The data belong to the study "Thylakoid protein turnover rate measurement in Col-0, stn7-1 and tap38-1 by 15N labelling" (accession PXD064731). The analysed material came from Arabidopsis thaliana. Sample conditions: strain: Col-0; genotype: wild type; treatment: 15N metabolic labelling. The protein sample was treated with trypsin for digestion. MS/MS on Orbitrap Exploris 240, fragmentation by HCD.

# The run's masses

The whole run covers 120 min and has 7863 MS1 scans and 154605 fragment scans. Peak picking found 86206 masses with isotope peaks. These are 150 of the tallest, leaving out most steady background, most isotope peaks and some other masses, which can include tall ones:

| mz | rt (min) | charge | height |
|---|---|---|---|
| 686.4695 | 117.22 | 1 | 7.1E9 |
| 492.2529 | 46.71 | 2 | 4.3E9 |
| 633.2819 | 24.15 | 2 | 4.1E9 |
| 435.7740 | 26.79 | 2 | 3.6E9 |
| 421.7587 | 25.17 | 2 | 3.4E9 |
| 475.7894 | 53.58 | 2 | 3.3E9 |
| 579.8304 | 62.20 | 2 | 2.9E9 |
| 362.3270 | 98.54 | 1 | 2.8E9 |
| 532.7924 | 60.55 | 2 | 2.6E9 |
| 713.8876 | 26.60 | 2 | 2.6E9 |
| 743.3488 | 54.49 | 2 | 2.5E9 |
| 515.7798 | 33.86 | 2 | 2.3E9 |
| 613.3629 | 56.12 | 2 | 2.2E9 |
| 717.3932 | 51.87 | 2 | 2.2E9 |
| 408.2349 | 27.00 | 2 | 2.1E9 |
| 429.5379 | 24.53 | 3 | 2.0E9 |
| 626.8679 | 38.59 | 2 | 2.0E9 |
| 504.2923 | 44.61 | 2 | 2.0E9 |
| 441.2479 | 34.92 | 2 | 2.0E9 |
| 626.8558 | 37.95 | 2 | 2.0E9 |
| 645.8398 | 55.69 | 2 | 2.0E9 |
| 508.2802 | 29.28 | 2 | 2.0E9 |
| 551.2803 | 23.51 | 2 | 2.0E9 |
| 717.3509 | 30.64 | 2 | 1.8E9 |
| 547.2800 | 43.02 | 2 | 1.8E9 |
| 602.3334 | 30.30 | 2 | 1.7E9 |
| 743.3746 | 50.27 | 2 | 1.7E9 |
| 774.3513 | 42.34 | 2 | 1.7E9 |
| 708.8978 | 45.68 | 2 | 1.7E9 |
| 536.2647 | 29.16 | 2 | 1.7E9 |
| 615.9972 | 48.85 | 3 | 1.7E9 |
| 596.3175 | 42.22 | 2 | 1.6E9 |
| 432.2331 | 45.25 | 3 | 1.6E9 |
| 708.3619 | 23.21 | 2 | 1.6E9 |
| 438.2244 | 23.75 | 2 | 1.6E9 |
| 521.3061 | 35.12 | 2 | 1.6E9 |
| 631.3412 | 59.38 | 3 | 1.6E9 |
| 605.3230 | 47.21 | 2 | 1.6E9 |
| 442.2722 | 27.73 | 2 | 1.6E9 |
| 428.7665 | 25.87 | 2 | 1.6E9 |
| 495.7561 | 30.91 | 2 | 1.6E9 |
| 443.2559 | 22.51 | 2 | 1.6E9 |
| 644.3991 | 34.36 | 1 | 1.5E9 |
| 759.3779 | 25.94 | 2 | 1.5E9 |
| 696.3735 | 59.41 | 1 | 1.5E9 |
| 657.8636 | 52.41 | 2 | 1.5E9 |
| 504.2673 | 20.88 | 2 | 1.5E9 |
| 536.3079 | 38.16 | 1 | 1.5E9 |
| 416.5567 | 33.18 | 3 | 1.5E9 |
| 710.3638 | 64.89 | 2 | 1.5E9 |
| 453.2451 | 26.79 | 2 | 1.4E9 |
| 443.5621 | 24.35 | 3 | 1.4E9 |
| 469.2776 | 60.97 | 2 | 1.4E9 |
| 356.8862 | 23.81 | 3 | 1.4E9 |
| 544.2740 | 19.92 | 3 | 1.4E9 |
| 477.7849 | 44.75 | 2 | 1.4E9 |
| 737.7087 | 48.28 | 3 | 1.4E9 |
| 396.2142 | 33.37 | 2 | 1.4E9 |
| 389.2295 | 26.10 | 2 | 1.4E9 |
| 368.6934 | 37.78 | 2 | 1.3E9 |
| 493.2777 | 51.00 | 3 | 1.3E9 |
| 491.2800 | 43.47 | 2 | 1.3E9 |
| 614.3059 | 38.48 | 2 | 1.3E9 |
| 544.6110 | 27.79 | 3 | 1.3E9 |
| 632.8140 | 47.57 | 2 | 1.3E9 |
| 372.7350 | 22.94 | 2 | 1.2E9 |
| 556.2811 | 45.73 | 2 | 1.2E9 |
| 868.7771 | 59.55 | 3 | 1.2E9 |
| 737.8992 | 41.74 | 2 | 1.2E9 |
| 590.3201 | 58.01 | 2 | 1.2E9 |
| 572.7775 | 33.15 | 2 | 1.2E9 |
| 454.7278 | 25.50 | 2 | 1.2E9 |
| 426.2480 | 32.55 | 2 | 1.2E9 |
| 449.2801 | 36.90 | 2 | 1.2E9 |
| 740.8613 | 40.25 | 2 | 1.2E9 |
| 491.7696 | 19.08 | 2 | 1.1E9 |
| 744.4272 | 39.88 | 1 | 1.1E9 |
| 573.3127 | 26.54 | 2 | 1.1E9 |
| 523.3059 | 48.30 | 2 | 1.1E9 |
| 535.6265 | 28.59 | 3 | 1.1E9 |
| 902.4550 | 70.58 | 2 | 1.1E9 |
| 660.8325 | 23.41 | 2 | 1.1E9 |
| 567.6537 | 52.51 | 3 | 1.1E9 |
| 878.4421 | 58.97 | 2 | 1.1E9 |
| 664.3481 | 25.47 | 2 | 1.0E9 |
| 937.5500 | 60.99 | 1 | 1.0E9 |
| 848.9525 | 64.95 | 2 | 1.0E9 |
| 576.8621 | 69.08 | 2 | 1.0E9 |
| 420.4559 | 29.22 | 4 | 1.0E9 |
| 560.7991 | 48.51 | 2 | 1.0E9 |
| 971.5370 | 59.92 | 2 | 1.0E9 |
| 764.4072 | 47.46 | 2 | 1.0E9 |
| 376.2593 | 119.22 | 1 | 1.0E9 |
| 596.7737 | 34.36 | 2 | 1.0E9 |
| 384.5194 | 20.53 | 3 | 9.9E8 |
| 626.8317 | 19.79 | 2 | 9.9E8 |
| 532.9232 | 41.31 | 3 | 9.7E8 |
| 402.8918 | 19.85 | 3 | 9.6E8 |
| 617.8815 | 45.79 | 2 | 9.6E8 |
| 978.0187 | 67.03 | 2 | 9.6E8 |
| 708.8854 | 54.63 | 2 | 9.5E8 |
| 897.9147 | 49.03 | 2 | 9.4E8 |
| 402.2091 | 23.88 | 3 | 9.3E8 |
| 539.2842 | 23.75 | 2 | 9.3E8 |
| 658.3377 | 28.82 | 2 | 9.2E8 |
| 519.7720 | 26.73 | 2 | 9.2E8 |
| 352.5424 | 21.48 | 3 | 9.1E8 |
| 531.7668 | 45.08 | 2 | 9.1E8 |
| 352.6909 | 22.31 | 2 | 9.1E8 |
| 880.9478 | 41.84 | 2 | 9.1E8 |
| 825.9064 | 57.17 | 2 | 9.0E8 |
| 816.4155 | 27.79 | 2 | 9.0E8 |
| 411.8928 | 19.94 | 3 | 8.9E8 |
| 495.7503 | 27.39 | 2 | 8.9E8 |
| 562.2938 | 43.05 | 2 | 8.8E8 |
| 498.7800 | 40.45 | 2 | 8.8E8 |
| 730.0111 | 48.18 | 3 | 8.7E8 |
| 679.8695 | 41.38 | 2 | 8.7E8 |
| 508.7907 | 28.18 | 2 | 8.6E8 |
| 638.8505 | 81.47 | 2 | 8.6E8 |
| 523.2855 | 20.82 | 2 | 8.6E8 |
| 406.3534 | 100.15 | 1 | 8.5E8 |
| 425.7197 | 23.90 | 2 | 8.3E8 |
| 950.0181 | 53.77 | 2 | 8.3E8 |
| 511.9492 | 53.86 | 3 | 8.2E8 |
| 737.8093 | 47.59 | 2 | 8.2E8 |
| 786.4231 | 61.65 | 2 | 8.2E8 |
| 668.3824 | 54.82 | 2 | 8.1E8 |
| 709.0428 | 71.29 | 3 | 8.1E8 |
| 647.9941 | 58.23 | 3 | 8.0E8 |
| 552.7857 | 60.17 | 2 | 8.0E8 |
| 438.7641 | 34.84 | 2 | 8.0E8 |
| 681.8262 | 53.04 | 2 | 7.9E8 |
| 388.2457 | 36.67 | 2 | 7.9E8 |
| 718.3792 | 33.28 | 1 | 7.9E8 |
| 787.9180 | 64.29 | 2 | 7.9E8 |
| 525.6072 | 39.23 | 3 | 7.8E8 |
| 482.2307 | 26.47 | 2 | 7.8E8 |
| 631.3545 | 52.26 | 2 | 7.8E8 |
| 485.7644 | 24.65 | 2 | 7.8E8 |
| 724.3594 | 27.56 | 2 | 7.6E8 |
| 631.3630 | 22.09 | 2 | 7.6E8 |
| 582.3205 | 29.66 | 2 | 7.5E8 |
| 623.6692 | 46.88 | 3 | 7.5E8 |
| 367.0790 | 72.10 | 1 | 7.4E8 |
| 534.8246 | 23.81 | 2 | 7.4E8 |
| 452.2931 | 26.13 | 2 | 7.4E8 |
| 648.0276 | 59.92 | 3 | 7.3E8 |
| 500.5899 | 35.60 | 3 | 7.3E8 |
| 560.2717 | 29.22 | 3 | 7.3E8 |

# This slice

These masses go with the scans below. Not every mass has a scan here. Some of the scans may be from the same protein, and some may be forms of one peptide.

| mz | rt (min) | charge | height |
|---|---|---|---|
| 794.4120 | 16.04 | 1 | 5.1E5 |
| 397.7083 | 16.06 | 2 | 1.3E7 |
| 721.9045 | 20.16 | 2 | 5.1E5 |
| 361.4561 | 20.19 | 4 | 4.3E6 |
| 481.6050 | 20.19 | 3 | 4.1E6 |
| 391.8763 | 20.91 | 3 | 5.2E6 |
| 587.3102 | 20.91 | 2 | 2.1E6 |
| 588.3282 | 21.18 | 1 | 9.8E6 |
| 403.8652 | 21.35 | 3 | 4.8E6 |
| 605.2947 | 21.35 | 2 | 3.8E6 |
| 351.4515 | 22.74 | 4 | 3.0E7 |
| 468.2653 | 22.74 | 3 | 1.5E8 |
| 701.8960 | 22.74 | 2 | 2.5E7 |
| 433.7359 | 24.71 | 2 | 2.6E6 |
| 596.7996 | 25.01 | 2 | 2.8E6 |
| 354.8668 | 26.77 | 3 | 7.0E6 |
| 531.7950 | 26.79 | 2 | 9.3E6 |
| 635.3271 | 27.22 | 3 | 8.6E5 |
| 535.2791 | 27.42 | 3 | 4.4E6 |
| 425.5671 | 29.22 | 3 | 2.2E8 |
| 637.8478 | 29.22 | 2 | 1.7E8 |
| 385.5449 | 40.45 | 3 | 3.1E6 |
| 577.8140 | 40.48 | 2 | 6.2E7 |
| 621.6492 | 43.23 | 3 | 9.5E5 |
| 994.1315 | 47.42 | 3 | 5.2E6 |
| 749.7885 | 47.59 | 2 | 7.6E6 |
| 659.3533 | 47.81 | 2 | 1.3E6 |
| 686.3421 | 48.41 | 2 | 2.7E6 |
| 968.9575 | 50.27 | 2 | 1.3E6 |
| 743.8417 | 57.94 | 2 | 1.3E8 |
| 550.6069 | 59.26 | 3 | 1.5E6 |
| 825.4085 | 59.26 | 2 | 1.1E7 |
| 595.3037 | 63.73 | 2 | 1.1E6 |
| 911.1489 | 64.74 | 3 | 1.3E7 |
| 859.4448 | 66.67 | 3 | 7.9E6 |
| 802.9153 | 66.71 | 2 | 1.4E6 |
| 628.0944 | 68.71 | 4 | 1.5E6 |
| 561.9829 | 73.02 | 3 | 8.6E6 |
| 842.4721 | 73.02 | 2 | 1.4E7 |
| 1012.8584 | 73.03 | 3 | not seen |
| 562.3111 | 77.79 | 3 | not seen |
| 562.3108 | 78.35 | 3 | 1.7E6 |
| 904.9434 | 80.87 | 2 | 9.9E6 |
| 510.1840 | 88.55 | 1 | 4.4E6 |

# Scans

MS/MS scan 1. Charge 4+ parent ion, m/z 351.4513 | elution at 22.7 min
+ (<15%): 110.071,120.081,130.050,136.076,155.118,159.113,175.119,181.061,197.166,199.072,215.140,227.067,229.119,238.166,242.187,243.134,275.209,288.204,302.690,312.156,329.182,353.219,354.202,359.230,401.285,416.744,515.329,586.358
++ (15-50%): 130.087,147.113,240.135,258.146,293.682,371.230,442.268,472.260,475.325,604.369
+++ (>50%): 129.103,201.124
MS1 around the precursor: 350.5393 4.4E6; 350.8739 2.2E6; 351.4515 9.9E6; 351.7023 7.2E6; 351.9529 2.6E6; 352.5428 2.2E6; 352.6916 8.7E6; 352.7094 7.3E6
Top hit: KELAEDIESLKK (0.99)
Source protein: Protein CURVATURE THYLAKOID 1A, chloroplastic (CURT1A, O04616)
Fragment annotation: y1-H2O+ 129.10; internal-SL 201.12; b3+ 371.23; y5+ 604.37; b4+ 442.27; y4+ 475.33; y1+ 147.11; b2-H2O+ 240.14; y5-H2O++ 293.68; y8-H2O++ 472.26; b2+ 258.15; y1-NH3+ 130.09; b3-H2O+ 353.22; y6++ 359.23; y2+ 275.21; y7++ 416.74; y4+++ 159.11; y5-H2O+ 586.36; internal-DI 229.12; internal-EL-CO 215.14; internal-LK 242.19; b3-NH3+ 354.20; internal-EL 243.13; y5++ 302.69; y4++ 238.17

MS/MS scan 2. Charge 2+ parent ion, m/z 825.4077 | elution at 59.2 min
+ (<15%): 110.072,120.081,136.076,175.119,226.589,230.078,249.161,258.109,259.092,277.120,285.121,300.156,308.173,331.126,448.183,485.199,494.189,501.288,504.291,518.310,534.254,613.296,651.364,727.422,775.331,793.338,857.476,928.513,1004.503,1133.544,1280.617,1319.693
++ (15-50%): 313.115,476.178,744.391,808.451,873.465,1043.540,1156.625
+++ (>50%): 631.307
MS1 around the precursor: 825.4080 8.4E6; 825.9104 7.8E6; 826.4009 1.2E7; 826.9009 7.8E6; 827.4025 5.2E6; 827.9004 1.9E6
Top hit: DGGTYIDAILPGGSADK (0.99)
Source protein: Protein MET1, chloroplastic (MET1, Q94BS2)
Fragment annotation: y7+ 631.31; y11+ 1043.54; y8+ 744.39; b4-H2O+ 313.12; b5-H2O+ 476.18; y12+ 1156.63; y10+ 928.51; b4+ 331.13; y9+ 857.48; imm. Y 136.08; internal-PGGSAD 485.20; b5+ 494.19; b3+ 230.08; y7-H2O+ 613.30; b8+ 793.34; internal-IDA 300.16; y13+ 1319.69; b8-H2O+ 775.33; y6+ 534.25
Probably co-isolated: EQIFEMPTGGAAIMR/2 at m/z 825.91, with y1+ 175.12; b2+ 258.11; y9+ 873.47; y10+ 1004.50; y11+ 1133.54; y12+ 1280.62

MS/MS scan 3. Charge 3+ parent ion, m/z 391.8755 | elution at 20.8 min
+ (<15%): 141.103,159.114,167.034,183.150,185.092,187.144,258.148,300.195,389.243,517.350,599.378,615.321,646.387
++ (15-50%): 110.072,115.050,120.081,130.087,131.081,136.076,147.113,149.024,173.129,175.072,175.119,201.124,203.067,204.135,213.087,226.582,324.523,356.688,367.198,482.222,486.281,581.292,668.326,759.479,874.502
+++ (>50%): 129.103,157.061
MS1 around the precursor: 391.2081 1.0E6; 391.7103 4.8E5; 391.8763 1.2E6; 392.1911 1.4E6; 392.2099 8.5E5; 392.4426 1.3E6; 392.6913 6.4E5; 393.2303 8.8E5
Top hit: SDPDLETLRK (0.99)
Source protein: Protein MET1, chloroplastic (MET1, Q94BS2)
Fragment annotation: y1-H2O+ 129.10; y1+ 147.11; y8++ 486.28; a2+ 175.07; b2+ 203.07; y1-NH3+ 130.09; y7+ 874.50; y6+ 759.48; y8+++ 324.52; y5+ 646.39; y4+ 517.35

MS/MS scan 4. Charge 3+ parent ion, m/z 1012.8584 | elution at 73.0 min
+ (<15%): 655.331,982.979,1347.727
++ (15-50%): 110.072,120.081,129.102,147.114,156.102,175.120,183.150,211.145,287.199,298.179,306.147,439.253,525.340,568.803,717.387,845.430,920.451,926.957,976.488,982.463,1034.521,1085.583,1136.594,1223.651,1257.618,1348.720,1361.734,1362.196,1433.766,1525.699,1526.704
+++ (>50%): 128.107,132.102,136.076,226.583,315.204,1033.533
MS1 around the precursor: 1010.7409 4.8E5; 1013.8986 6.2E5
Top hit: ASFRDIYSALNAVSGHYVSFGPTAPIPAK (0.90)
Source protein: Photosystem II repair protein PSB27-H1, chloroplastic (PSB27-1, Q9LR64)
Fragment annotation: y3+ 315.20; imm. Y 136.08; y1+ 147.11; imm. F 120.08; b16++ 845.43; imm. H 110.07; b3+ 306.15; y3-NH3+ 298.18; b18++ 976.49; y13+ M+1 1348.72; y5+ 525.34; b17++ 926.96; y1-H2O+ 129.10; y13+ 1347.73; b12++ 655.33

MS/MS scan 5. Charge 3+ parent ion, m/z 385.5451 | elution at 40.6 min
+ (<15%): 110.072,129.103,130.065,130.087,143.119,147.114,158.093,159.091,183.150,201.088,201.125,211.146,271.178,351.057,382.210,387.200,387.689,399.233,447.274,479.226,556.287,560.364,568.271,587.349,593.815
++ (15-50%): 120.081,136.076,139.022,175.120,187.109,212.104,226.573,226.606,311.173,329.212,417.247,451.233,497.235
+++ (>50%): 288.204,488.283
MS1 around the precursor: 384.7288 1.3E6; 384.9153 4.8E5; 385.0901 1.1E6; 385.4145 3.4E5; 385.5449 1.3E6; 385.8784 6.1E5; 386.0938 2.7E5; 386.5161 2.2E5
Top hit: PNVADAVAELR (0.99)
Source protein: Photosystem II repair protein PSB27-H1, chloroplastic (PSB27-1, Q9LR64)
Fragment annotation: y4+ 488.28; y2+ 288.20; y1+ 175.12; b3+ 311.17; b2+ 212.10; b5+ 497.24; y3+ 417.25; b4+ 382.21; b6+ 568.27; y1-NH3+ 158.09; b5-H2O+ 479.23; internal-AE 201.09; y5+ 587.35; y2-NH3+ 271.18; y3-H2O+ 399.23

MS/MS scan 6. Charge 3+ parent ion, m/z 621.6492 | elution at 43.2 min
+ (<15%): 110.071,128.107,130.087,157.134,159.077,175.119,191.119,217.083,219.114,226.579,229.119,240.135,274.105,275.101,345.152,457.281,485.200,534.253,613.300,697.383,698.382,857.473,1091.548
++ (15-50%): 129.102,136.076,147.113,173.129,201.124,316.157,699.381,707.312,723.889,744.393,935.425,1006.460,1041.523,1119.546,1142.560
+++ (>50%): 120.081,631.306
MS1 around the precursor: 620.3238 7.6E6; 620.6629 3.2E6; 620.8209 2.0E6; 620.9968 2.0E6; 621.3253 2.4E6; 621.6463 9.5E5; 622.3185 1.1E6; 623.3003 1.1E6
Relative to scan 2, this peptide measures about 213.12 Da heavier. Recurring here: that scan's y6+, y7+, y8+ and y9+. Shifted by that mass: that scan's b5+ to 707.31 (b7+ here), b8+ to 1006.46 (b10+ here).
Top hit: GRDGGTYIDAILPGGSADK (0.90)
Source protein: Protein MET1, chloroplastic (MET1, Q94BS2)
Fragment annotation: y7+ 631.31; b10+ 1006.46; imm. Y 136.08; y7++ 316.16; b7+ 707.31; y1-H2O+ 129.10; b9+ 935.43; y8+ 744.39; y1+ 147.11; internal-ID-CO 201.12; b11+ 1119.55; y6+ 534.25; internal-PGGSAD 485.20; y1-NH3+ 130.09; internal-ID 229.12; internal-GT 159.08; a11+ 1091.55; b7-H2O++ 345.15; y7-H2O+ 613.30; internal-SAD 274.11; y9+ 857.47

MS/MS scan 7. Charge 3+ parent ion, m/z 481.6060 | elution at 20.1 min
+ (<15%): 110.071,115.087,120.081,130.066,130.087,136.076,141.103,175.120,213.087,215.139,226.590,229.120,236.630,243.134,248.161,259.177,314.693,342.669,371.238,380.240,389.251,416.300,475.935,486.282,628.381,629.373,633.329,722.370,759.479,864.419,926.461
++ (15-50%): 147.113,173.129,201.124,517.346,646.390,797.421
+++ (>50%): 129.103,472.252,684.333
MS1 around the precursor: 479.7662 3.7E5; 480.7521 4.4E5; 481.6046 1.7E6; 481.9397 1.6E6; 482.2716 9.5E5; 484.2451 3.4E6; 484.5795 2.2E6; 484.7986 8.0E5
Compared with scan 3, this peptide measures about 269.19 Da heavier. Recurring here: scan 3's y1+, y4+, y5+, y6+ and y8++. Moved by the same mass: that scan's b2+ to 472.25 (b4+ here).
Top hit: IRSDPDLETLRK (0.99)
Source protein: Protein MET1, chloroplastic (MET1, Q94BS2)
Fragment annotation: b6+ 684.33; b4+ 472.25; y1-H2O+ 129.10; y4+ 517.35; y5+ 646.39; internal-DL-CO 201.12; y1+ 147.11; b7+ 797.42; internal-DP 213.09; y1-NH3+ 130.09; y5-H2O+ 628.38; internal-TL 215.14; y6+ 759.48; y4++ 259.18; y3+ 416.30; y8++ 486.28; y5-H2O++ 314.69; y6++ 380.24; b6++ 342.67; internal-LE 243.13; b4++ 236.63; y6-H2O++ 371.24; b8+ 926.46; internal-DL 229.12; prec-NH3+++ 475.94

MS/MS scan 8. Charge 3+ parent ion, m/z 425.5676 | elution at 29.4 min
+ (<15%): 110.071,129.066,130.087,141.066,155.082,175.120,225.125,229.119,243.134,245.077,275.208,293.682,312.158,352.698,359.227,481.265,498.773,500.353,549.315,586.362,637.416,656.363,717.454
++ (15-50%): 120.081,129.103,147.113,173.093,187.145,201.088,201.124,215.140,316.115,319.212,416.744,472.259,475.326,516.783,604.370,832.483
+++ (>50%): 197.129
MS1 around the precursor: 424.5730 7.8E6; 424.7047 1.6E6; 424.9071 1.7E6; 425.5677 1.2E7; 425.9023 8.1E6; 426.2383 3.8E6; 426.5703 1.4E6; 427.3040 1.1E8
Against scan 1, the neutral mass is about 128.10 Da lighter. Recurring here: scan 1's y1+, y2+, y4+, y5+, y6++ and y7++. Moved by the same mass: scan 1's b3+ to 243.13 (b2+ here).
Top hit: ELAEDIESLKK (0.99)
Source protein: Protein CURVATURE THYLAKOID 1A, chloroplastic (CURT1A, O04616)
Fragment annotation: y1-H2O+ 129.10; internal-AE-CO 173.09; a2+ 215.14; internal-AE 201.09; y5+ 604.37; y7+ 832.48; internal-SL 201.12; y8-H2O++ 472.26; y9++ 516.78; y1+ 147.11; y4+ 475.33; internal-AED 316.12; y7++ 416.74; y6+ 717.45; y2+ 275.21; b2-H2O+ 225.13; y1-NH3+ 130.09; y8++ 481.27; internal-ED 245.08; internal-DI 229.12; b2+ 243.13; y5-H2O++ 293.68; y6++ 359.23; y5-H2O+ 586.36

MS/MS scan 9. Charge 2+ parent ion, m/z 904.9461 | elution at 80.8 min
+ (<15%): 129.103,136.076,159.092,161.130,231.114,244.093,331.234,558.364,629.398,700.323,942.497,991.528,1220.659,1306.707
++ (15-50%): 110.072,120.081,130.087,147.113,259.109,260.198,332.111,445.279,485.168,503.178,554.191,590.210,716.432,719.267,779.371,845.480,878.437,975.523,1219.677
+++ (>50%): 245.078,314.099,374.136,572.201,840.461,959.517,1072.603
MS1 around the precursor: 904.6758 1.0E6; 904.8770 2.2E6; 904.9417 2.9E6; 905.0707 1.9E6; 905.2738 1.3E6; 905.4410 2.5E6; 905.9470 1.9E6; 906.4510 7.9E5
Top hit: [Gln->pyro-Glu]-QFDESFINESAINAIK (0.99)
Source protein: Protein MET1, chloroplastic (MET1, Q94BS2)
Fragment annotation: y9+ 959.52; internal-DE 245.08; b3+ 374.14; y10+ 1072.60; b5-H2O+ 572.20; internal-DES-H2O 314.10; b4+ 503.18; y4+ 445.28; y1+ 147.11; imm. F 120.08; y7+ 716.43; b5+ 590.21; b6-H2O+ 719.27; y8+ 845.48; y11+ 1219.68; b2+ 259.11; internal-DES 332.11; y1-NH3+ 130.09; y2+ 260.20; b4-H2O+ 485.17; y12+ 1306.71; y1-H2O+ 129.10; y5+ 558.36; y9-NH3+ 942.50; a2+ 231.11; y3+ 331.23; y6+ 629.40; internal-NE 244.09

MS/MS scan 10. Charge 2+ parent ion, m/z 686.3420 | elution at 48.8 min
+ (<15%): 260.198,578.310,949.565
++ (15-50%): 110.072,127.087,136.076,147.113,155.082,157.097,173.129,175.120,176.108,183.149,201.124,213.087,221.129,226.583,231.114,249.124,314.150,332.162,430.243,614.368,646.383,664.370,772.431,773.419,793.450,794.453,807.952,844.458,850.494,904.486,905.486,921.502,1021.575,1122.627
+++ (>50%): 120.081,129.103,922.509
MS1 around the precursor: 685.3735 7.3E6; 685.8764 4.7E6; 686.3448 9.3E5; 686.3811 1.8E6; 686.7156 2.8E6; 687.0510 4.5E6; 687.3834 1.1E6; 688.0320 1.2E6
Top hit: TDPN[Deamidated]VADAVAELR (0.55)
Source protein: Photosystem II repair protein PSB27-H1, chloroplastic (PSB27-1, Q9LR64), if the peptide is right
Fragment annotation: y8+ 844.46; y7+ 773.42; y1+ 175.12; y11++ 578.31

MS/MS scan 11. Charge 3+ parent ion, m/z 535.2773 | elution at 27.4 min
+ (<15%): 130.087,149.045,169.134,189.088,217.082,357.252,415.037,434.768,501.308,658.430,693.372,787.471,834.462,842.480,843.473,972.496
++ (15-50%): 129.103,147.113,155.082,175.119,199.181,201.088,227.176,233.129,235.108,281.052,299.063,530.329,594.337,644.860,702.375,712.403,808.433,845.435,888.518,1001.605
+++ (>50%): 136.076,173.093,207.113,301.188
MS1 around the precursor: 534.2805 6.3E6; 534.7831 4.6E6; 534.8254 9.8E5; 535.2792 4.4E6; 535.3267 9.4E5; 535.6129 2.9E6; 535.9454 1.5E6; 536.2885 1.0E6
Top hit: AEDTGELTEKEIIR (0.99)
Source protein: Protein MET1, chloroplastic (MET1, Q94BS2)
Fragment annotation: a2+ 173.09; y12++ 702.38; b2+ 201.09; y7+ 888.52; y11++ 644.86; y10++ 594.34; y1+ 175.12; y8+ 1001.61; y4+ 530.33; y6+ 787.47; y5+ 658.43; y8++ 501.31; y12-H2O++ 693.37

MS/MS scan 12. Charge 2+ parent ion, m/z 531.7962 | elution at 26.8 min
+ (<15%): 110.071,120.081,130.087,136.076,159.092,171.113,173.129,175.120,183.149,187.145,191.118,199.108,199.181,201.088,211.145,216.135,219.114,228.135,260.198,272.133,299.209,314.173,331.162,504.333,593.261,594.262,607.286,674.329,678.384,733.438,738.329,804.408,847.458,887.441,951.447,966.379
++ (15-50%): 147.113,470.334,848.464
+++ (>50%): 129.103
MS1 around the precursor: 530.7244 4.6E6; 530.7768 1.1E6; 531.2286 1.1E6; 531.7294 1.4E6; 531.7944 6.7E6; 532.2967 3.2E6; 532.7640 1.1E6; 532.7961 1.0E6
Top hit: SKDFDPLLK (0.99)
Source protein: Protein MET1, chloroplastic (MET1, Q94BS2)
Fragment annotation: y1-H2O+ 129.10; y4+ 470.33; y1+ 147.11; imm. F 120.08; y2+ 260.20; b2+ 216.14; y1-NH3+ 130.09; b2-NH3+ 199.11; y7+ 847.46; b5+ 593.26; b3+ 331.16
Probably co-isolated: IGGVMIM[Oxidation]GDR/2 at m/z 532.77, with b2+ 171.11; y1+ 175.12; b3+ 228.14; y5+ 607.29; y6+ 738.33; y9+ 951.45

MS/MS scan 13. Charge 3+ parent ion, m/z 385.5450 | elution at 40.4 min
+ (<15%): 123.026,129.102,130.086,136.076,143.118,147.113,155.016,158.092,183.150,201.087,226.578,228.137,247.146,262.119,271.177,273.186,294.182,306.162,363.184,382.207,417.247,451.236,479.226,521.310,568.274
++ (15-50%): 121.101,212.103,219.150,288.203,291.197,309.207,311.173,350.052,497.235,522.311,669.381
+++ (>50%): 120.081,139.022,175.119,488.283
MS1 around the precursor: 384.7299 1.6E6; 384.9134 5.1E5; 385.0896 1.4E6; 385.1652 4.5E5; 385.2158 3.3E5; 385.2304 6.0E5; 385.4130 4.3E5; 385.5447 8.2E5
The same precursor as scan 5 and at about the same time. The peaks in common include scan 5's b3+, b4+, b5+, b6+, y1+, y2+, y3+ and y4+.
Top hit: PNVADAVAELR (0.99)
Source protein: Photosystem II repair protein PSB27-H1, chloroplastic (PSB27-1, Q9LR64)
Fragment annotation: y4+ 488.28; y1+ 175.12; y2+ 288.20; b2+ 212.10; b5+ 497.24; b3+ 311.17; y3+ 417.25; b6+ 568.27; y5++ 294.18; y1-NH3+ 158.09; b4+ 382.21; y2-NH3+ 271.18; b5-H2O+ 479.23

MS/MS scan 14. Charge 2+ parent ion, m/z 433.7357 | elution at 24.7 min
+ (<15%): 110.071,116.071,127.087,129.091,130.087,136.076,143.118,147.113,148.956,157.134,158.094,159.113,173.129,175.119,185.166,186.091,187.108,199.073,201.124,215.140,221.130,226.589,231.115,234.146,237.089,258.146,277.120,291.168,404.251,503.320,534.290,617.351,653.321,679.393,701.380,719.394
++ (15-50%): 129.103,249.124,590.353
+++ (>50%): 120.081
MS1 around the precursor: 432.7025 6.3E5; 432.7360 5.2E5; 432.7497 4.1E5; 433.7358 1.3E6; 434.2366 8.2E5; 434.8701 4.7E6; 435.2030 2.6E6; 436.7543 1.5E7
Top hit: FESVLGSK (0.99)
Source protein: Protein MET1, chloroplastic (MET1, Q94BS2)
Fragment annotation: imm. F 120.08; a2+ 249.12; y6+ 590.35; y1-H2O+ 129.10; y1+ 147.11; y7+ 719.39; y4+ 404.25; y3+ 291.17; b2+ 277.12; y1-NH3+ 130.09; internal-SV-CO 159.11; y7-H2O+ 701.38; y2+ 234.15; internal-SV 187.11; y5+ 503.32; internal-LGS 258.15

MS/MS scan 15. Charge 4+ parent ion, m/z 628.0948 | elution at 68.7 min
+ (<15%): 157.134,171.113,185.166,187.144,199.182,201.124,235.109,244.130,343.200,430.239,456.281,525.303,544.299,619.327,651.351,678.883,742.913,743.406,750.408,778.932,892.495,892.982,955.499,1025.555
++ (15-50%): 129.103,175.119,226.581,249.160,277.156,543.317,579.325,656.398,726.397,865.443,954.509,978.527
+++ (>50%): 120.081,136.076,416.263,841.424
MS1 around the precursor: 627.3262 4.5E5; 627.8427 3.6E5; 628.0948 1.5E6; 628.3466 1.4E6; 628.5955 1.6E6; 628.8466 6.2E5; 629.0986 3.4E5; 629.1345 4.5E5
Top hit: KDVISIVDKFPNQALDFYGALR (0.99)
Source protein: Ribulose bisphosphate carboxylase/oxygenase activase, chloroplastic (At1g73110, A0A5S9WTY3)
Fragment annotation: imm. F 120.08; imm. Y 136.08; y4+ 416.26; y7+ 841.42; y5+ 579.33; y6+ 726.40; b6+ 656.40; y8+ 954.51; y1+ 175.12; b5+ 543.32; b12++ 678.88; b3+ 343.20; b4+ 456.28; b16++ 892.50; b2+ 244.13; b5-H2O+ 525.30; y9+ 1025.56; b13++ 742.91; internal-IS 201.12

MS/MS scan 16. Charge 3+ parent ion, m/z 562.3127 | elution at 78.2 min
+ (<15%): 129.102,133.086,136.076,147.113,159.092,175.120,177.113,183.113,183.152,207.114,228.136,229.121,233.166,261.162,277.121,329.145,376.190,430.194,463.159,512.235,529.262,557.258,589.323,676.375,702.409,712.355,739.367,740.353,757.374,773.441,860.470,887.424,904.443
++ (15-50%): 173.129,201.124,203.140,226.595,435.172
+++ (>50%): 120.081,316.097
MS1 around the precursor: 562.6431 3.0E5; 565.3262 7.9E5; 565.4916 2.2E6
Top hit: LNQVQ[Deamidated]AGLSALEEALK (0.35) / LN[Deamidated]QVQAGLSALEEALK (0.25) / LNQ[Deamidated]VQAGLSALEEALK (0.20)
Too few site-determining ions to place the modification firmly.
Source protein: Protein MET1, chloroplastic (MET1, Q94BS2)
Fragment annotation for the leading candidate: y6+ 702.41; y8+ 860.47; y5+ 589.32; b2+ 228.14; y1-H2O+ 129.10; y1+ 147.11; y7+ 773.44; b7+ 712.36

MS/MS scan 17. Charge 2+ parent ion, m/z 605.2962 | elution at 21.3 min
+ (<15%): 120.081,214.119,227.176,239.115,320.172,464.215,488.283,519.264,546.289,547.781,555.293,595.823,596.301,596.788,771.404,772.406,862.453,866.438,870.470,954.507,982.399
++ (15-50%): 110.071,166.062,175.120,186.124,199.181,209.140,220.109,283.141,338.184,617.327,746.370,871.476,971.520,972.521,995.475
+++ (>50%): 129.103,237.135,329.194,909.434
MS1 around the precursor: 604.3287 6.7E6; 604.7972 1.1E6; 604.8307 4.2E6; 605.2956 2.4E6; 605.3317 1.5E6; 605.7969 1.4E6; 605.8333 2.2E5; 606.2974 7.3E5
Top hit: N[Deamidated]GKYEEALER (0.99)
Source protein: Protein MET1, chloroplastic (MET1, Q94BS2)
Fragment annotation: y7+ 909.43; y6+ 746.37; y1+ 175.12; b3-H2O+ 283.14; y5+ 617.33; y9++ 547.78; y4+ 488.28; b4+ 464.22; y8++ 519.26

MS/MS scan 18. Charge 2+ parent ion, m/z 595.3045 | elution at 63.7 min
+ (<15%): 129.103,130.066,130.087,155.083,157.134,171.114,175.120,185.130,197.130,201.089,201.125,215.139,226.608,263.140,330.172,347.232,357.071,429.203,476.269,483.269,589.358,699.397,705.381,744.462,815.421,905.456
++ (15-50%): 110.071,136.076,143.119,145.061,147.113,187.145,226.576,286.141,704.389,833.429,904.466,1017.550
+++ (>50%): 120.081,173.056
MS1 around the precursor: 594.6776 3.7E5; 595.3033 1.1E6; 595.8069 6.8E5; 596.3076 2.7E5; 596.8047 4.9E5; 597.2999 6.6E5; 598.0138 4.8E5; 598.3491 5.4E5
Top hit: [Carbamyl]-ELAEDIESLK (0.90)
Source protein: Protein CURVATURE THYLAKOID 1A, chloroplastic (CURT1A, O04616)
Fragment annotation: b1+ 173.06; y8+ 904.47; y7+ 833.43; a1+ 145.06; b2+ 286.14; y6+ 704.39; y1+ 147.11; y9+ 1017.55; y1-H2O+ 129.10; y3+ 347.23; y5+ 589.36; internal-SL 201.13; y1-NH3+ 130.09; internal-AE 201.09; internal-LA-CO 157.13; y4+ 476.27; internal-LA 185.13; internal-LAED 429.20; y7-H2O+ 815.42

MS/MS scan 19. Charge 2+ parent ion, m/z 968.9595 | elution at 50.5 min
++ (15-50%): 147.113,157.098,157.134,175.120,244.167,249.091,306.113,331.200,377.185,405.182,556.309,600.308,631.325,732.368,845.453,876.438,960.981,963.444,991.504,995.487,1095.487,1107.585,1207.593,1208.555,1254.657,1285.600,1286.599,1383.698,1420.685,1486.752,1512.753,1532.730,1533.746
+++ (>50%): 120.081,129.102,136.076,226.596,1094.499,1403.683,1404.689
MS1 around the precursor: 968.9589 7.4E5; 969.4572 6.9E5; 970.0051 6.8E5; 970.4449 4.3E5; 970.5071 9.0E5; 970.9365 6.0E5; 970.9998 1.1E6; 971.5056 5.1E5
Top hit: TM[Oxidation]GVEPVIMSAGELESDR (0.90)
Source protein: Ribulose bisphosphate carboxylase/oxygenase activase, chloroplastic (At1g73110, A0A5S9WTY3)
Fragment annotation: y13+ M+1 1404.69; y13+ 1403.68; y3+ 377.19; y1+ 175.12; b2+ 249.09; b4+ 405.18; y9+ 963.44; y14+ M+1 1533.75; b3+ 306.11; y14+ 1532.73

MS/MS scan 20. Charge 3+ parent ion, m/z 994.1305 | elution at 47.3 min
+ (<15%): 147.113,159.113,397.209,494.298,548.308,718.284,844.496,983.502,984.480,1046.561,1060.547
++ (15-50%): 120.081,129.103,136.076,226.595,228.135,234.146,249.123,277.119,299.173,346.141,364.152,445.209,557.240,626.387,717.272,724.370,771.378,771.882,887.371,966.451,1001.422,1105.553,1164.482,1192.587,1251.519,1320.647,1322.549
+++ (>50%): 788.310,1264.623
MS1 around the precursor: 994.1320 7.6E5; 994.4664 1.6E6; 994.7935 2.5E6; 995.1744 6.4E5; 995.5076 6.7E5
Compared with scan 14, this peptide measures about 2113.91 Da heavier. Recurring here: that scan's b2+, y1+ and y2+.
Top hit: FESVLGSKPTPEEASVASYNVAC[Carbamidomethyl]C[Carbamidomethyl]YSK (0.99)
Source protein: Protein MET1, chloroplastic (MET1, Q94BS2)
Fragment annotation: y6+ 788.31; y11+ 1322.55; y10+ 1251.52; y8+ 1001.42; b2+ 277.12; y5+ 717.27; imm. F 120.08; y1-H2O+ 129.10; imm. Y 136.08; b4-H2O+ 445.21; b3+ 364.15; a2+ 249.12; b15-H2O++ M+1 771.88; y9+ 1164.48; y7+ 887.37; y4+ 557.24; b3-H2O+ 346.14; b15-H2O++ 771.38; y2+ 234.15; b10+ 1046.56; y1+ 147.11; y3+ 397.21

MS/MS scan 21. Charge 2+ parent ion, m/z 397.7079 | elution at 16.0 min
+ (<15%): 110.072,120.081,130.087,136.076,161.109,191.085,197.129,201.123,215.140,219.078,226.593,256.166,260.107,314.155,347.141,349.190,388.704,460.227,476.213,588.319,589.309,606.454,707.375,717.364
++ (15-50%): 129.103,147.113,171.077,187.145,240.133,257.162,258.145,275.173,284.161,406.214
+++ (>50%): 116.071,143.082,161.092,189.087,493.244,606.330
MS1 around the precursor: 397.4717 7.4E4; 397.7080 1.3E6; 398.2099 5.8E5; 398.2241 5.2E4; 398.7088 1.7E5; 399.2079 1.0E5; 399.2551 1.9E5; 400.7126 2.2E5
Top hit: STLSMQK (0.98)
Source protein: Photosystem II repair protein PSB27-H1, chloroplastic (PSB27-1, Q9LR64)
Fragment annotation: a2+ 161.09; y5+ 606.33; y4+ 493.24; b2+ 189.09; y1-H2O+ 129.10; y2-NH3+ 258.15; y1+ 147.11; internal-TL-CO 187.15; y2+ 275.17; y3+ 406.21; b2-H2O+ 171.08; y2-H2O+ 257.16; b3-H2O+ 284.16; internal-MQ 260.11; internal-TL-H2O 197.13; y1-NH3+ 130.09; prec-H2O++ 388.70; y6+ 707.38; y5-H2O+ 588.32; internal-SM-CO 191.09; internal-TL 215.14; internal-SMQ 347.14; internal-LSMQ 460.23; internal-LS 201.12; y4-NH3+ 476.21; internal-SM 219.08; y5-NH3+ 589.31

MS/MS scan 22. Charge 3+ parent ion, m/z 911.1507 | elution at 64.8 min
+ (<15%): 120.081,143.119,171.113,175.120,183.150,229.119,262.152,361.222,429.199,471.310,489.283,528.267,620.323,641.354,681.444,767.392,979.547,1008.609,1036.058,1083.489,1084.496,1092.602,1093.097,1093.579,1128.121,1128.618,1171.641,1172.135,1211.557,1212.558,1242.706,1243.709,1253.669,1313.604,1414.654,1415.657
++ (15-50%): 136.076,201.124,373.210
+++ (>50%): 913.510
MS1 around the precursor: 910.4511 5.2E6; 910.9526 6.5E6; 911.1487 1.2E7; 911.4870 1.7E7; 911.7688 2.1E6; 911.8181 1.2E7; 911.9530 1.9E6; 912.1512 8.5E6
Top hit: DIYSALNAVSGHYVSFGPTAPIPAKR (0.60)
Source protein: Photosystem II repair protein PSB27-H1, chloroplastic (PSB27-1, Q9LR64), if the peptide is right
Fragment annotation: a2+ 201.12; imm. Y 136.08; b2+ 229.12; y1+ 175.12; imm. F 120.08; y6+ 681.44; b12-NH3+ M+1 1212.56; b12-NH3+ 1211.56; y4+ 471.31

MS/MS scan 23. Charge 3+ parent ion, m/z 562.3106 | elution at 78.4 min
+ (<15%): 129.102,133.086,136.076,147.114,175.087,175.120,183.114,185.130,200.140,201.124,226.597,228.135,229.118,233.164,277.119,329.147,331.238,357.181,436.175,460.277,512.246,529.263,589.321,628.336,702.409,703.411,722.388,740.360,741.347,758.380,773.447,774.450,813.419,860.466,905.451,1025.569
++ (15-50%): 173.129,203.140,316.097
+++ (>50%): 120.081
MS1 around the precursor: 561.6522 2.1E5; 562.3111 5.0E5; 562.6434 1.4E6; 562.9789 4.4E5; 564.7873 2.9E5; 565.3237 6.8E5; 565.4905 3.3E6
Top hit: LN[Deamidated]QVQAGLSALEEALK (0.50) / LNQ[Deamidated]VQAGLSALEEALK (0.40) / LNQVQ[Deamidated]AGLSALEEALK (0.05)
Too few site-determining ions to place the modification firmly.
Source protein: Protein MET1, chloroplastic (MET1, Q94BS2)
Fragment annotation for the leading candidate: a2+ 201.12; y8+ 860.47; y1+ 147.11; y6+ 702.41; b3+ 357.18; y1-H2O+ 129.10; y5+ 589.32; b2+ 229.12; y7+ 773.45; y4+ 460.28; y3+ 331.24

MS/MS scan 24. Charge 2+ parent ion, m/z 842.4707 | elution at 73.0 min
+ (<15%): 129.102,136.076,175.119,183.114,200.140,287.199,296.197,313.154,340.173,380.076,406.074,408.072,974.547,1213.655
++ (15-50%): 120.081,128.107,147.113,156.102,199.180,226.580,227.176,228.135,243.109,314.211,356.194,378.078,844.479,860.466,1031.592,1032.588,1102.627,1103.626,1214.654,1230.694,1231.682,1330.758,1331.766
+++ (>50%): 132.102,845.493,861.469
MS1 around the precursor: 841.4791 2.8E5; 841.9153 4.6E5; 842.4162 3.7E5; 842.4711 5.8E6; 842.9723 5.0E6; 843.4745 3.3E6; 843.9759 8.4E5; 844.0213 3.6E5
Top hit: LNQVQAGLSALEEALK (0.90)
Source protein: Protein MET1, chloroplastic (MET1, Q94BS2)
Fragment annotation: b3+ 356.19; y8+ 860.47; b2+ 228.14; y1+ 147.11; y3-NH3+ 314.21; y1-H2O+ 129.10; a2+ 200.14

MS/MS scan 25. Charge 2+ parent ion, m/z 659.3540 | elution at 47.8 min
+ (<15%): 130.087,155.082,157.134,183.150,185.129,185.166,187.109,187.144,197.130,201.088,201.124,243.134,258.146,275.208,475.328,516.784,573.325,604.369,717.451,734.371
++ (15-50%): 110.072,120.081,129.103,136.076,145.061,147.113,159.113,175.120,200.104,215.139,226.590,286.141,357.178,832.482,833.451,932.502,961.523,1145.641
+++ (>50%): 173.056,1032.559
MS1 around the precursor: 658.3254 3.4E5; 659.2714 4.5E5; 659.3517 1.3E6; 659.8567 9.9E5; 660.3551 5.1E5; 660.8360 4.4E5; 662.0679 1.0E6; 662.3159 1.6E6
Against scan 8, this peptide measures about 43.01 Da heavier. Shared peaks include that scan's y1+, y2+, y4+, y5+, y6+, y7+ and y9++. Moved by the same mass: that scan's b2+ to 286.14.
Top hit: [Carbamyl]-ELAEDIESLKK (0.90)
Source protein: Protein CURVATURE THYLAKOID 1A, chloroplastic (CURT1A, O04616)
Fragment annotation: b1+ 173.06; y9+ 1032.56; b2+ 286.14; y8+ 961.52; y1-H2O+ 129.10; y7+ 832.48; a1+ 145.06; y1+ 147.11; y10+ 1145.64; internal-IE-CO 215.14; b3+ 357.18; y6+ 717.45; internal-LA-CO 157.13; internal-LA 185.13; y1-NH3+ 130.09; y4+ 475.33; y9++ 516.78; y5+ 604.37; y2+ 275.21; internal-IE 243.13; y10++ 573.33; internal-AE 201.09; a2+ 258.15; internal-SL 201.12

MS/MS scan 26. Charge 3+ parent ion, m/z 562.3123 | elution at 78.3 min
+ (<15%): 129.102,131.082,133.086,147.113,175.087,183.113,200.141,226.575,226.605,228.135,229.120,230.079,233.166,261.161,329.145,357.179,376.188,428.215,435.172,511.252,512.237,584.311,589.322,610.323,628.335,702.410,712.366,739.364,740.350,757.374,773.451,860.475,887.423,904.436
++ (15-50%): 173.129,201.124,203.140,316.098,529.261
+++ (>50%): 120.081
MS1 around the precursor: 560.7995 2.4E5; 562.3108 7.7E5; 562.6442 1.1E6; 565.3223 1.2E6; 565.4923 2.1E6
Relative to scan 24, this peptide measures about 0.99 Da heavier. Recurring here: scan 24's y1+ and y8+. Shifted by that mass: scan 24's b2+ to 229.12, b3+ to 357.18.
Top hit: LN[Deamidated]QVQAGLSALEEALK (0.55) / LNQ[Deamidated]VQAGLSALEEALK (0.35)
Too few site-determining ions to place the modification firmly.
Source protein: Protein MET1, chloroplastic (MET1, Q94BS2)
Fragment annotation for the leading candidate: a2+ 201.12; y8+ 860.48; y6+ 702.41; y5+ 589.32; y7+ 773.45; y1+ 147.11; b2+ 229.12; b7+ 712.37; b5+ 584.31; y1-H2O+ 129.10; b3+ 357.18

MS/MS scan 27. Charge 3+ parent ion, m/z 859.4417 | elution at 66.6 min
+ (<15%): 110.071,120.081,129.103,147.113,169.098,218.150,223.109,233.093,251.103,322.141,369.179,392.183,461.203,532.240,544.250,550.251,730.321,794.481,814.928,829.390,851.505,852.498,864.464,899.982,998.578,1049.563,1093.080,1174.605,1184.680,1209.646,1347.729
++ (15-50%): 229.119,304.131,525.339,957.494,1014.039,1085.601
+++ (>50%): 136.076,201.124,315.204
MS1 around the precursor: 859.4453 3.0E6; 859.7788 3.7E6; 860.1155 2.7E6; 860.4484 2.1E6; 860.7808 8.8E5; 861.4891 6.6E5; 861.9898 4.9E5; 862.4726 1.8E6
Relative to scan 4, the neutral mass is about 460.25 Da lighter. The peaks in common include scan 4's y1+, y3+, y5+ and y13+.
Top hit: DIYSALN[Deamidated]AVSGHYVSFGPTAPIPAK (0.99)
Source protein: Photosystem II repair protein PSB27-H1, chloroplastic (PSB27-1, Q9LR64)
Fragment annotation: a2+ 201.12; imm. Y 136.08; y3+ 315.20; b2+ 229.12; y19++ 957.49; y11+ 1085.60; internal-YSA-H2O 304.13; y20++ 1014.04; y5+ 525.34; y1+ 147.11; y9+ 851.51; y22++ 1093.08; b5-H2O+ 532.24; b3+ 392.18; b4-H2O+ 461.20; internal-YS-H2O 233.09; y12+ 1184.68; internal-YS 251.10; imm. F 120.08; y13+ 1347.73; y23++ 1174.61; y21++ 1049.56; y18++ 899.98; internal-YS-CO 223.11; y1-H2O+ 129.10; y8+ 794.48; y16++ 814.93; y10+ 998.58; y2+ 218.15; y17++ 864.46; b5+ 550.25; imm. H 110.07; internal-AP 169.10; internal-YSA 322.14

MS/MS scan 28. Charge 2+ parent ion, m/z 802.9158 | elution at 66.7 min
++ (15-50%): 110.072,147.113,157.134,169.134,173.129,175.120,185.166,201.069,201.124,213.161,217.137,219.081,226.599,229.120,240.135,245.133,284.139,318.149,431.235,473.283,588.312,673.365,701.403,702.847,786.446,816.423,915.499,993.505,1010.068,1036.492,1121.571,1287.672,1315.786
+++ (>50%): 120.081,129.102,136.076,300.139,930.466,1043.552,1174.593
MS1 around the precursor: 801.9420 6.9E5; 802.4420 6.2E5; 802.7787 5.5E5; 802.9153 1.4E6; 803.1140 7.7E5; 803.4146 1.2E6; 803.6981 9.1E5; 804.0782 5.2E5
Top hit: MSVLMINDIDAGLGR (0.99)
Source protein: Ribulose bisphosphate carboxylase/oxygenase activase, chloroplastic (At1g73110, A0A5S9WTY3)
Fragment annotation: y10+ 1043.55; y9+ 930.47; y11+ 1174.59; b3-H2O+ 300.14; y5+ 473.28; b3+ 318.15; y12+ 1287.67; y1+ 175.12; internal-DI-CO 201.12; y7+ 701.40; internal-LM-CO 217.14; b2+ 219.08; y8+ 816.42; internal-VL-CO 185.17; internal-LM 245.13; b4+ 431.24; b2-H2O+ 201.07; y6+ 588.31; internal-VL 213.16; internal-DI 229.12

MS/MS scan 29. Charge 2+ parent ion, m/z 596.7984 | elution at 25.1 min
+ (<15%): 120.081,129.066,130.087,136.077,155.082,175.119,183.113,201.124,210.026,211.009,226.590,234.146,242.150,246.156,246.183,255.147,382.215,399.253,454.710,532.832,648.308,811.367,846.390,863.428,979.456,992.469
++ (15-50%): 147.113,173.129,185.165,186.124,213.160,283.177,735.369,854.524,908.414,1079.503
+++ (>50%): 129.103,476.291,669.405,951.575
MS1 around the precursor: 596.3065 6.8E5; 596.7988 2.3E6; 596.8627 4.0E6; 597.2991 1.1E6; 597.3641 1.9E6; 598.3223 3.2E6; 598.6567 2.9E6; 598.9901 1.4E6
Top hit: LSEQSSWEVK (0.99)
Source protein: Ribulose bisphosphate carboxylase/oxygenase activase, chloroplastic (At1g73110, A0A5S9WTY3)
Fragment annotation: y1-H2O+ 129.10; y6+ 735.37; y9+ 1079.50; y1+ 147.11; a2+ 173.13; b2+ 201.12; y8+ 992.47; y7+ 863.43; y2+ 246.18; b2-H2O+ 183.11; y1-NH3+ 130.09

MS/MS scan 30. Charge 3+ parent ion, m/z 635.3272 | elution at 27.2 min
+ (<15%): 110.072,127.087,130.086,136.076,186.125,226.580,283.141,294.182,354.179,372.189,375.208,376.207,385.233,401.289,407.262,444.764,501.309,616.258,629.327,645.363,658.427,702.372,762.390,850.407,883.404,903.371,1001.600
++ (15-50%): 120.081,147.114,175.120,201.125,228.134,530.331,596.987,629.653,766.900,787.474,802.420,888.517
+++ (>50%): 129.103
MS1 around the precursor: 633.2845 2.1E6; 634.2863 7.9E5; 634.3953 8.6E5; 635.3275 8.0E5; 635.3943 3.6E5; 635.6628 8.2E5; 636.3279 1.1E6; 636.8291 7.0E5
Relative to scan 11, the neutral mass is about 300.15 Da heavier. Shared peaks include that scan's y1+, y4+, y5+, y6+, y7+, y8+, y8++ and y12++.
Top hit: N[Deamidated]GKAEDTGELTEKEIIR (0.98)
Source protein: Protein MET1, chloroplastic (MET1, Q94BS2)
Fragment annotation: y1+ 175.12; y14++ 802.42; y7+ 888.52; y16+++ 596.99; y13++ 766.90; prec-NH3+++ 629.65; y6+ 787.47; y4+ 530.33; b9+ 903.37; y12++ 702.37; y5+ 658.43; y8++ 501.31; internal-GK 186.13; y8+ 1001.60; y7++ 444.76; b3-H2O+ 283.14; y3+ 401.29; b6+ 616.26; b4+ 372.19; b4-H2O+ 354.18; y6-H2O++ 385.23; prec-H2O+++ 629.33

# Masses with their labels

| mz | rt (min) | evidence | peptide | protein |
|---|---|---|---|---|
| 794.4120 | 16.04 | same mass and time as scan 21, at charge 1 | STLSMQK | PSB27-1 |
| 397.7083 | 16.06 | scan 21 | STLSMQK | PSB27-1 |
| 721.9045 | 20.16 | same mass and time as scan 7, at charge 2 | IRSDPDLETLRK | MET1 |
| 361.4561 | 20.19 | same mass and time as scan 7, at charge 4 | IRSDPDLETLRK | MET1 |
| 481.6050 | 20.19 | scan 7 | IRSDPDLETLRK | MET1 |
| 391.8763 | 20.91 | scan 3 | SDPDLETLRK | MET1 |
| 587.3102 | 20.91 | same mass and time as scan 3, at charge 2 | SDPDLETLRK | MET1 |
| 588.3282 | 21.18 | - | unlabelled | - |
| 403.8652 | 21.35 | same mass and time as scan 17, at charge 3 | N[Deamidated]GKYEEALER | MET1 |
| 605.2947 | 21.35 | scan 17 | N[Deamidated]GKYEEALER | MET1 |
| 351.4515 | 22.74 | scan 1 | KELAEDIESLKK | CURT1A |
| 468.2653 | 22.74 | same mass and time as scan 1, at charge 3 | KELAEDIESLKK | CURT1A |
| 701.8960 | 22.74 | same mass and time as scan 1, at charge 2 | KELAEDIESLKK | CURT1A |
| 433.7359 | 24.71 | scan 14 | FESVLGSK | MET1 |
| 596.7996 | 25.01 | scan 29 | LSEQSSWEVK | Ribulose bisphosphate carboxylase/oxygenase activase, chloroplastic (A0A5S9WTY3) |
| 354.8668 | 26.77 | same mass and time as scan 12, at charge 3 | SKDFDPLLK | MET1 |
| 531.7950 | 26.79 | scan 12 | SKDFDPLLK | MET1 |
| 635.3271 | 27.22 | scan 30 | N[Deamidated]GKAEDTGELTEKEIIR | MET1 |
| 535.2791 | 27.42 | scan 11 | AEDTGELTEKEIIR | MET1 |
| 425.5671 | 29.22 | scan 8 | ELAEDIESLKK | CURT1A |
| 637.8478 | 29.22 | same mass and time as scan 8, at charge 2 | ELAEDIESLKK | CURT1A |
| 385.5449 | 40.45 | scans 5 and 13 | PNVADAVAELR | PSB27-1 |
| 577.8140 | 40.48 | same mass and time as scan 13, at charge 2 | PNVADAVAELR | PSB27-1 |
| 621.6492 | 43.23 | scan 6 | GRDGGTYIDAILPGGSADK | MET1 |
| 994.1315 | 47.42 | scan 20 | FESVLGSKPTPEEASVASYNVAC[Carbamidomethyl]C[Carbamidomethyl]YSK | MET1 |
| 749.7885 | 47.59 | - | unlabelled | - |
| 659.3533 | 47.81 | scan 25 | [Carbamyl]-ELAEDIESLKK | CURT1A |
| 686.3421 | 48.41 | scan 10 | TDPN[Deamidated]VADAVAELR (uncertain) | PSB27-1, if the peptide is right |
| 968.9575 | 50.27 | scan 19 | TM[Oxidation]GVEPVIMSAGELESDR | Ribulose bisphosphate carboxylase/oxygenase activase, chloroplastic (A0A5S9WTY3) |
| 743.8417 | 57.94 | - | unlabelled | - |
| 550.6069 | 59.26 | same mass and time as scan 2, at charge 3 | DGGTYIDAILPGGSADK | MET1 |
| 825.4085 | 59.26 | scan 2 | DGGTYIDAILPGGSADK | MET1 |
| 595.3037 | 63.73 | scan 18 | [Carbamyl]-ELAEDIESLK | CURT1A |
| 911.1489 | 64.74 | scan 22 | DIYSALNAVSGHYVSFGPTAPIPAKR (uncertain) | PSB27-1, if the peptide is right |
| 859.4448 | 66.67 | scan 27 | DIYSALN[Deamidated]AVSGHYVSFGPTAPIPAK | PSB27-1 |
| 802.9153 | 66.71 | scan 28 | MSVLMINDIDAGLGR | Ribulose bisphosphate carboxylase/oxygenase activase, chloroplastic (A0A5S9WTY3) |
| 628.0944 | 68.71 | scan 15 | KDVISIVDKFPNQALDFYGALR | Ribulose bisphosphate carboxylase/oxygenase activase, chloroplastic (A0A5S9WTY3) |
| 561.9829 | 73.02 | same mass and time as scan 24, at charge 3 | LNQVQAGLSALEEALK | MET1 |
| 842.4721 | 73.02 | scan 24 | LNQVQAGLSALEEALK | MET1 |
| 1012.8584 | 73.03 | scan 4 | ASFRDIYSALNAVSGHYVSFGPTAPIPAK | PSB27-1 |
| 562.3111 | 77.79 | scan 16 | LNQVQ[Deamidated]AGLSALEEALK (site uncertain) | MET1 |
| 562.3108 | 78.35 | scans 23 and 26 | LN[Deamidated]QVQAGLSALEEALK (site uncertain) | MET1 |
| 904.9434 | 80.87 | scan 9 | [Gln->pyro-Glu]-QFDESFINESAINAIK | MET1 |
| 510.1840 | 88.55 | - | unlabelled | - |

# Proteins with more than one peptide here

- Scans 1, 8, 18 and 25: 3 peptides of Protein CURVATURE THYLAKOID 1A, chloroplastic (CURT1A, O04616). These scans cover residues 147-158 of its 164 residues.
- Scans 2, 3, 6, 7, 9, 11, 12, 14, 16, 17, 20, 23, 24, 26 and 30: 12 peptides of Protein MET1, chloroplastic (MET1, Q94BS2). These scans cover residues 104-122, 171-187, 230-282 and 291-327 of its 335 residues.
- Scans 4, 5, 13, 21 and 27: 4 peptides of Photosystem II repair protein PSB27-H1, chloroplastic (PSB27-1, Q9LR64). These scans cover residues 87-93, 96-106 and 126-154 of its 174 residues. Scans 10 and 22 may belong here too.
- Scans 15, 19, 28 and 29: 4 peptides of Ribulose bisphosphate carboxylase/oxygenase activase, chloroplastic (At1g73110, A0A5S9WTY3). These scans cover residues 64-73, 187-204, 229-243 and 335-356 of its 432 residues.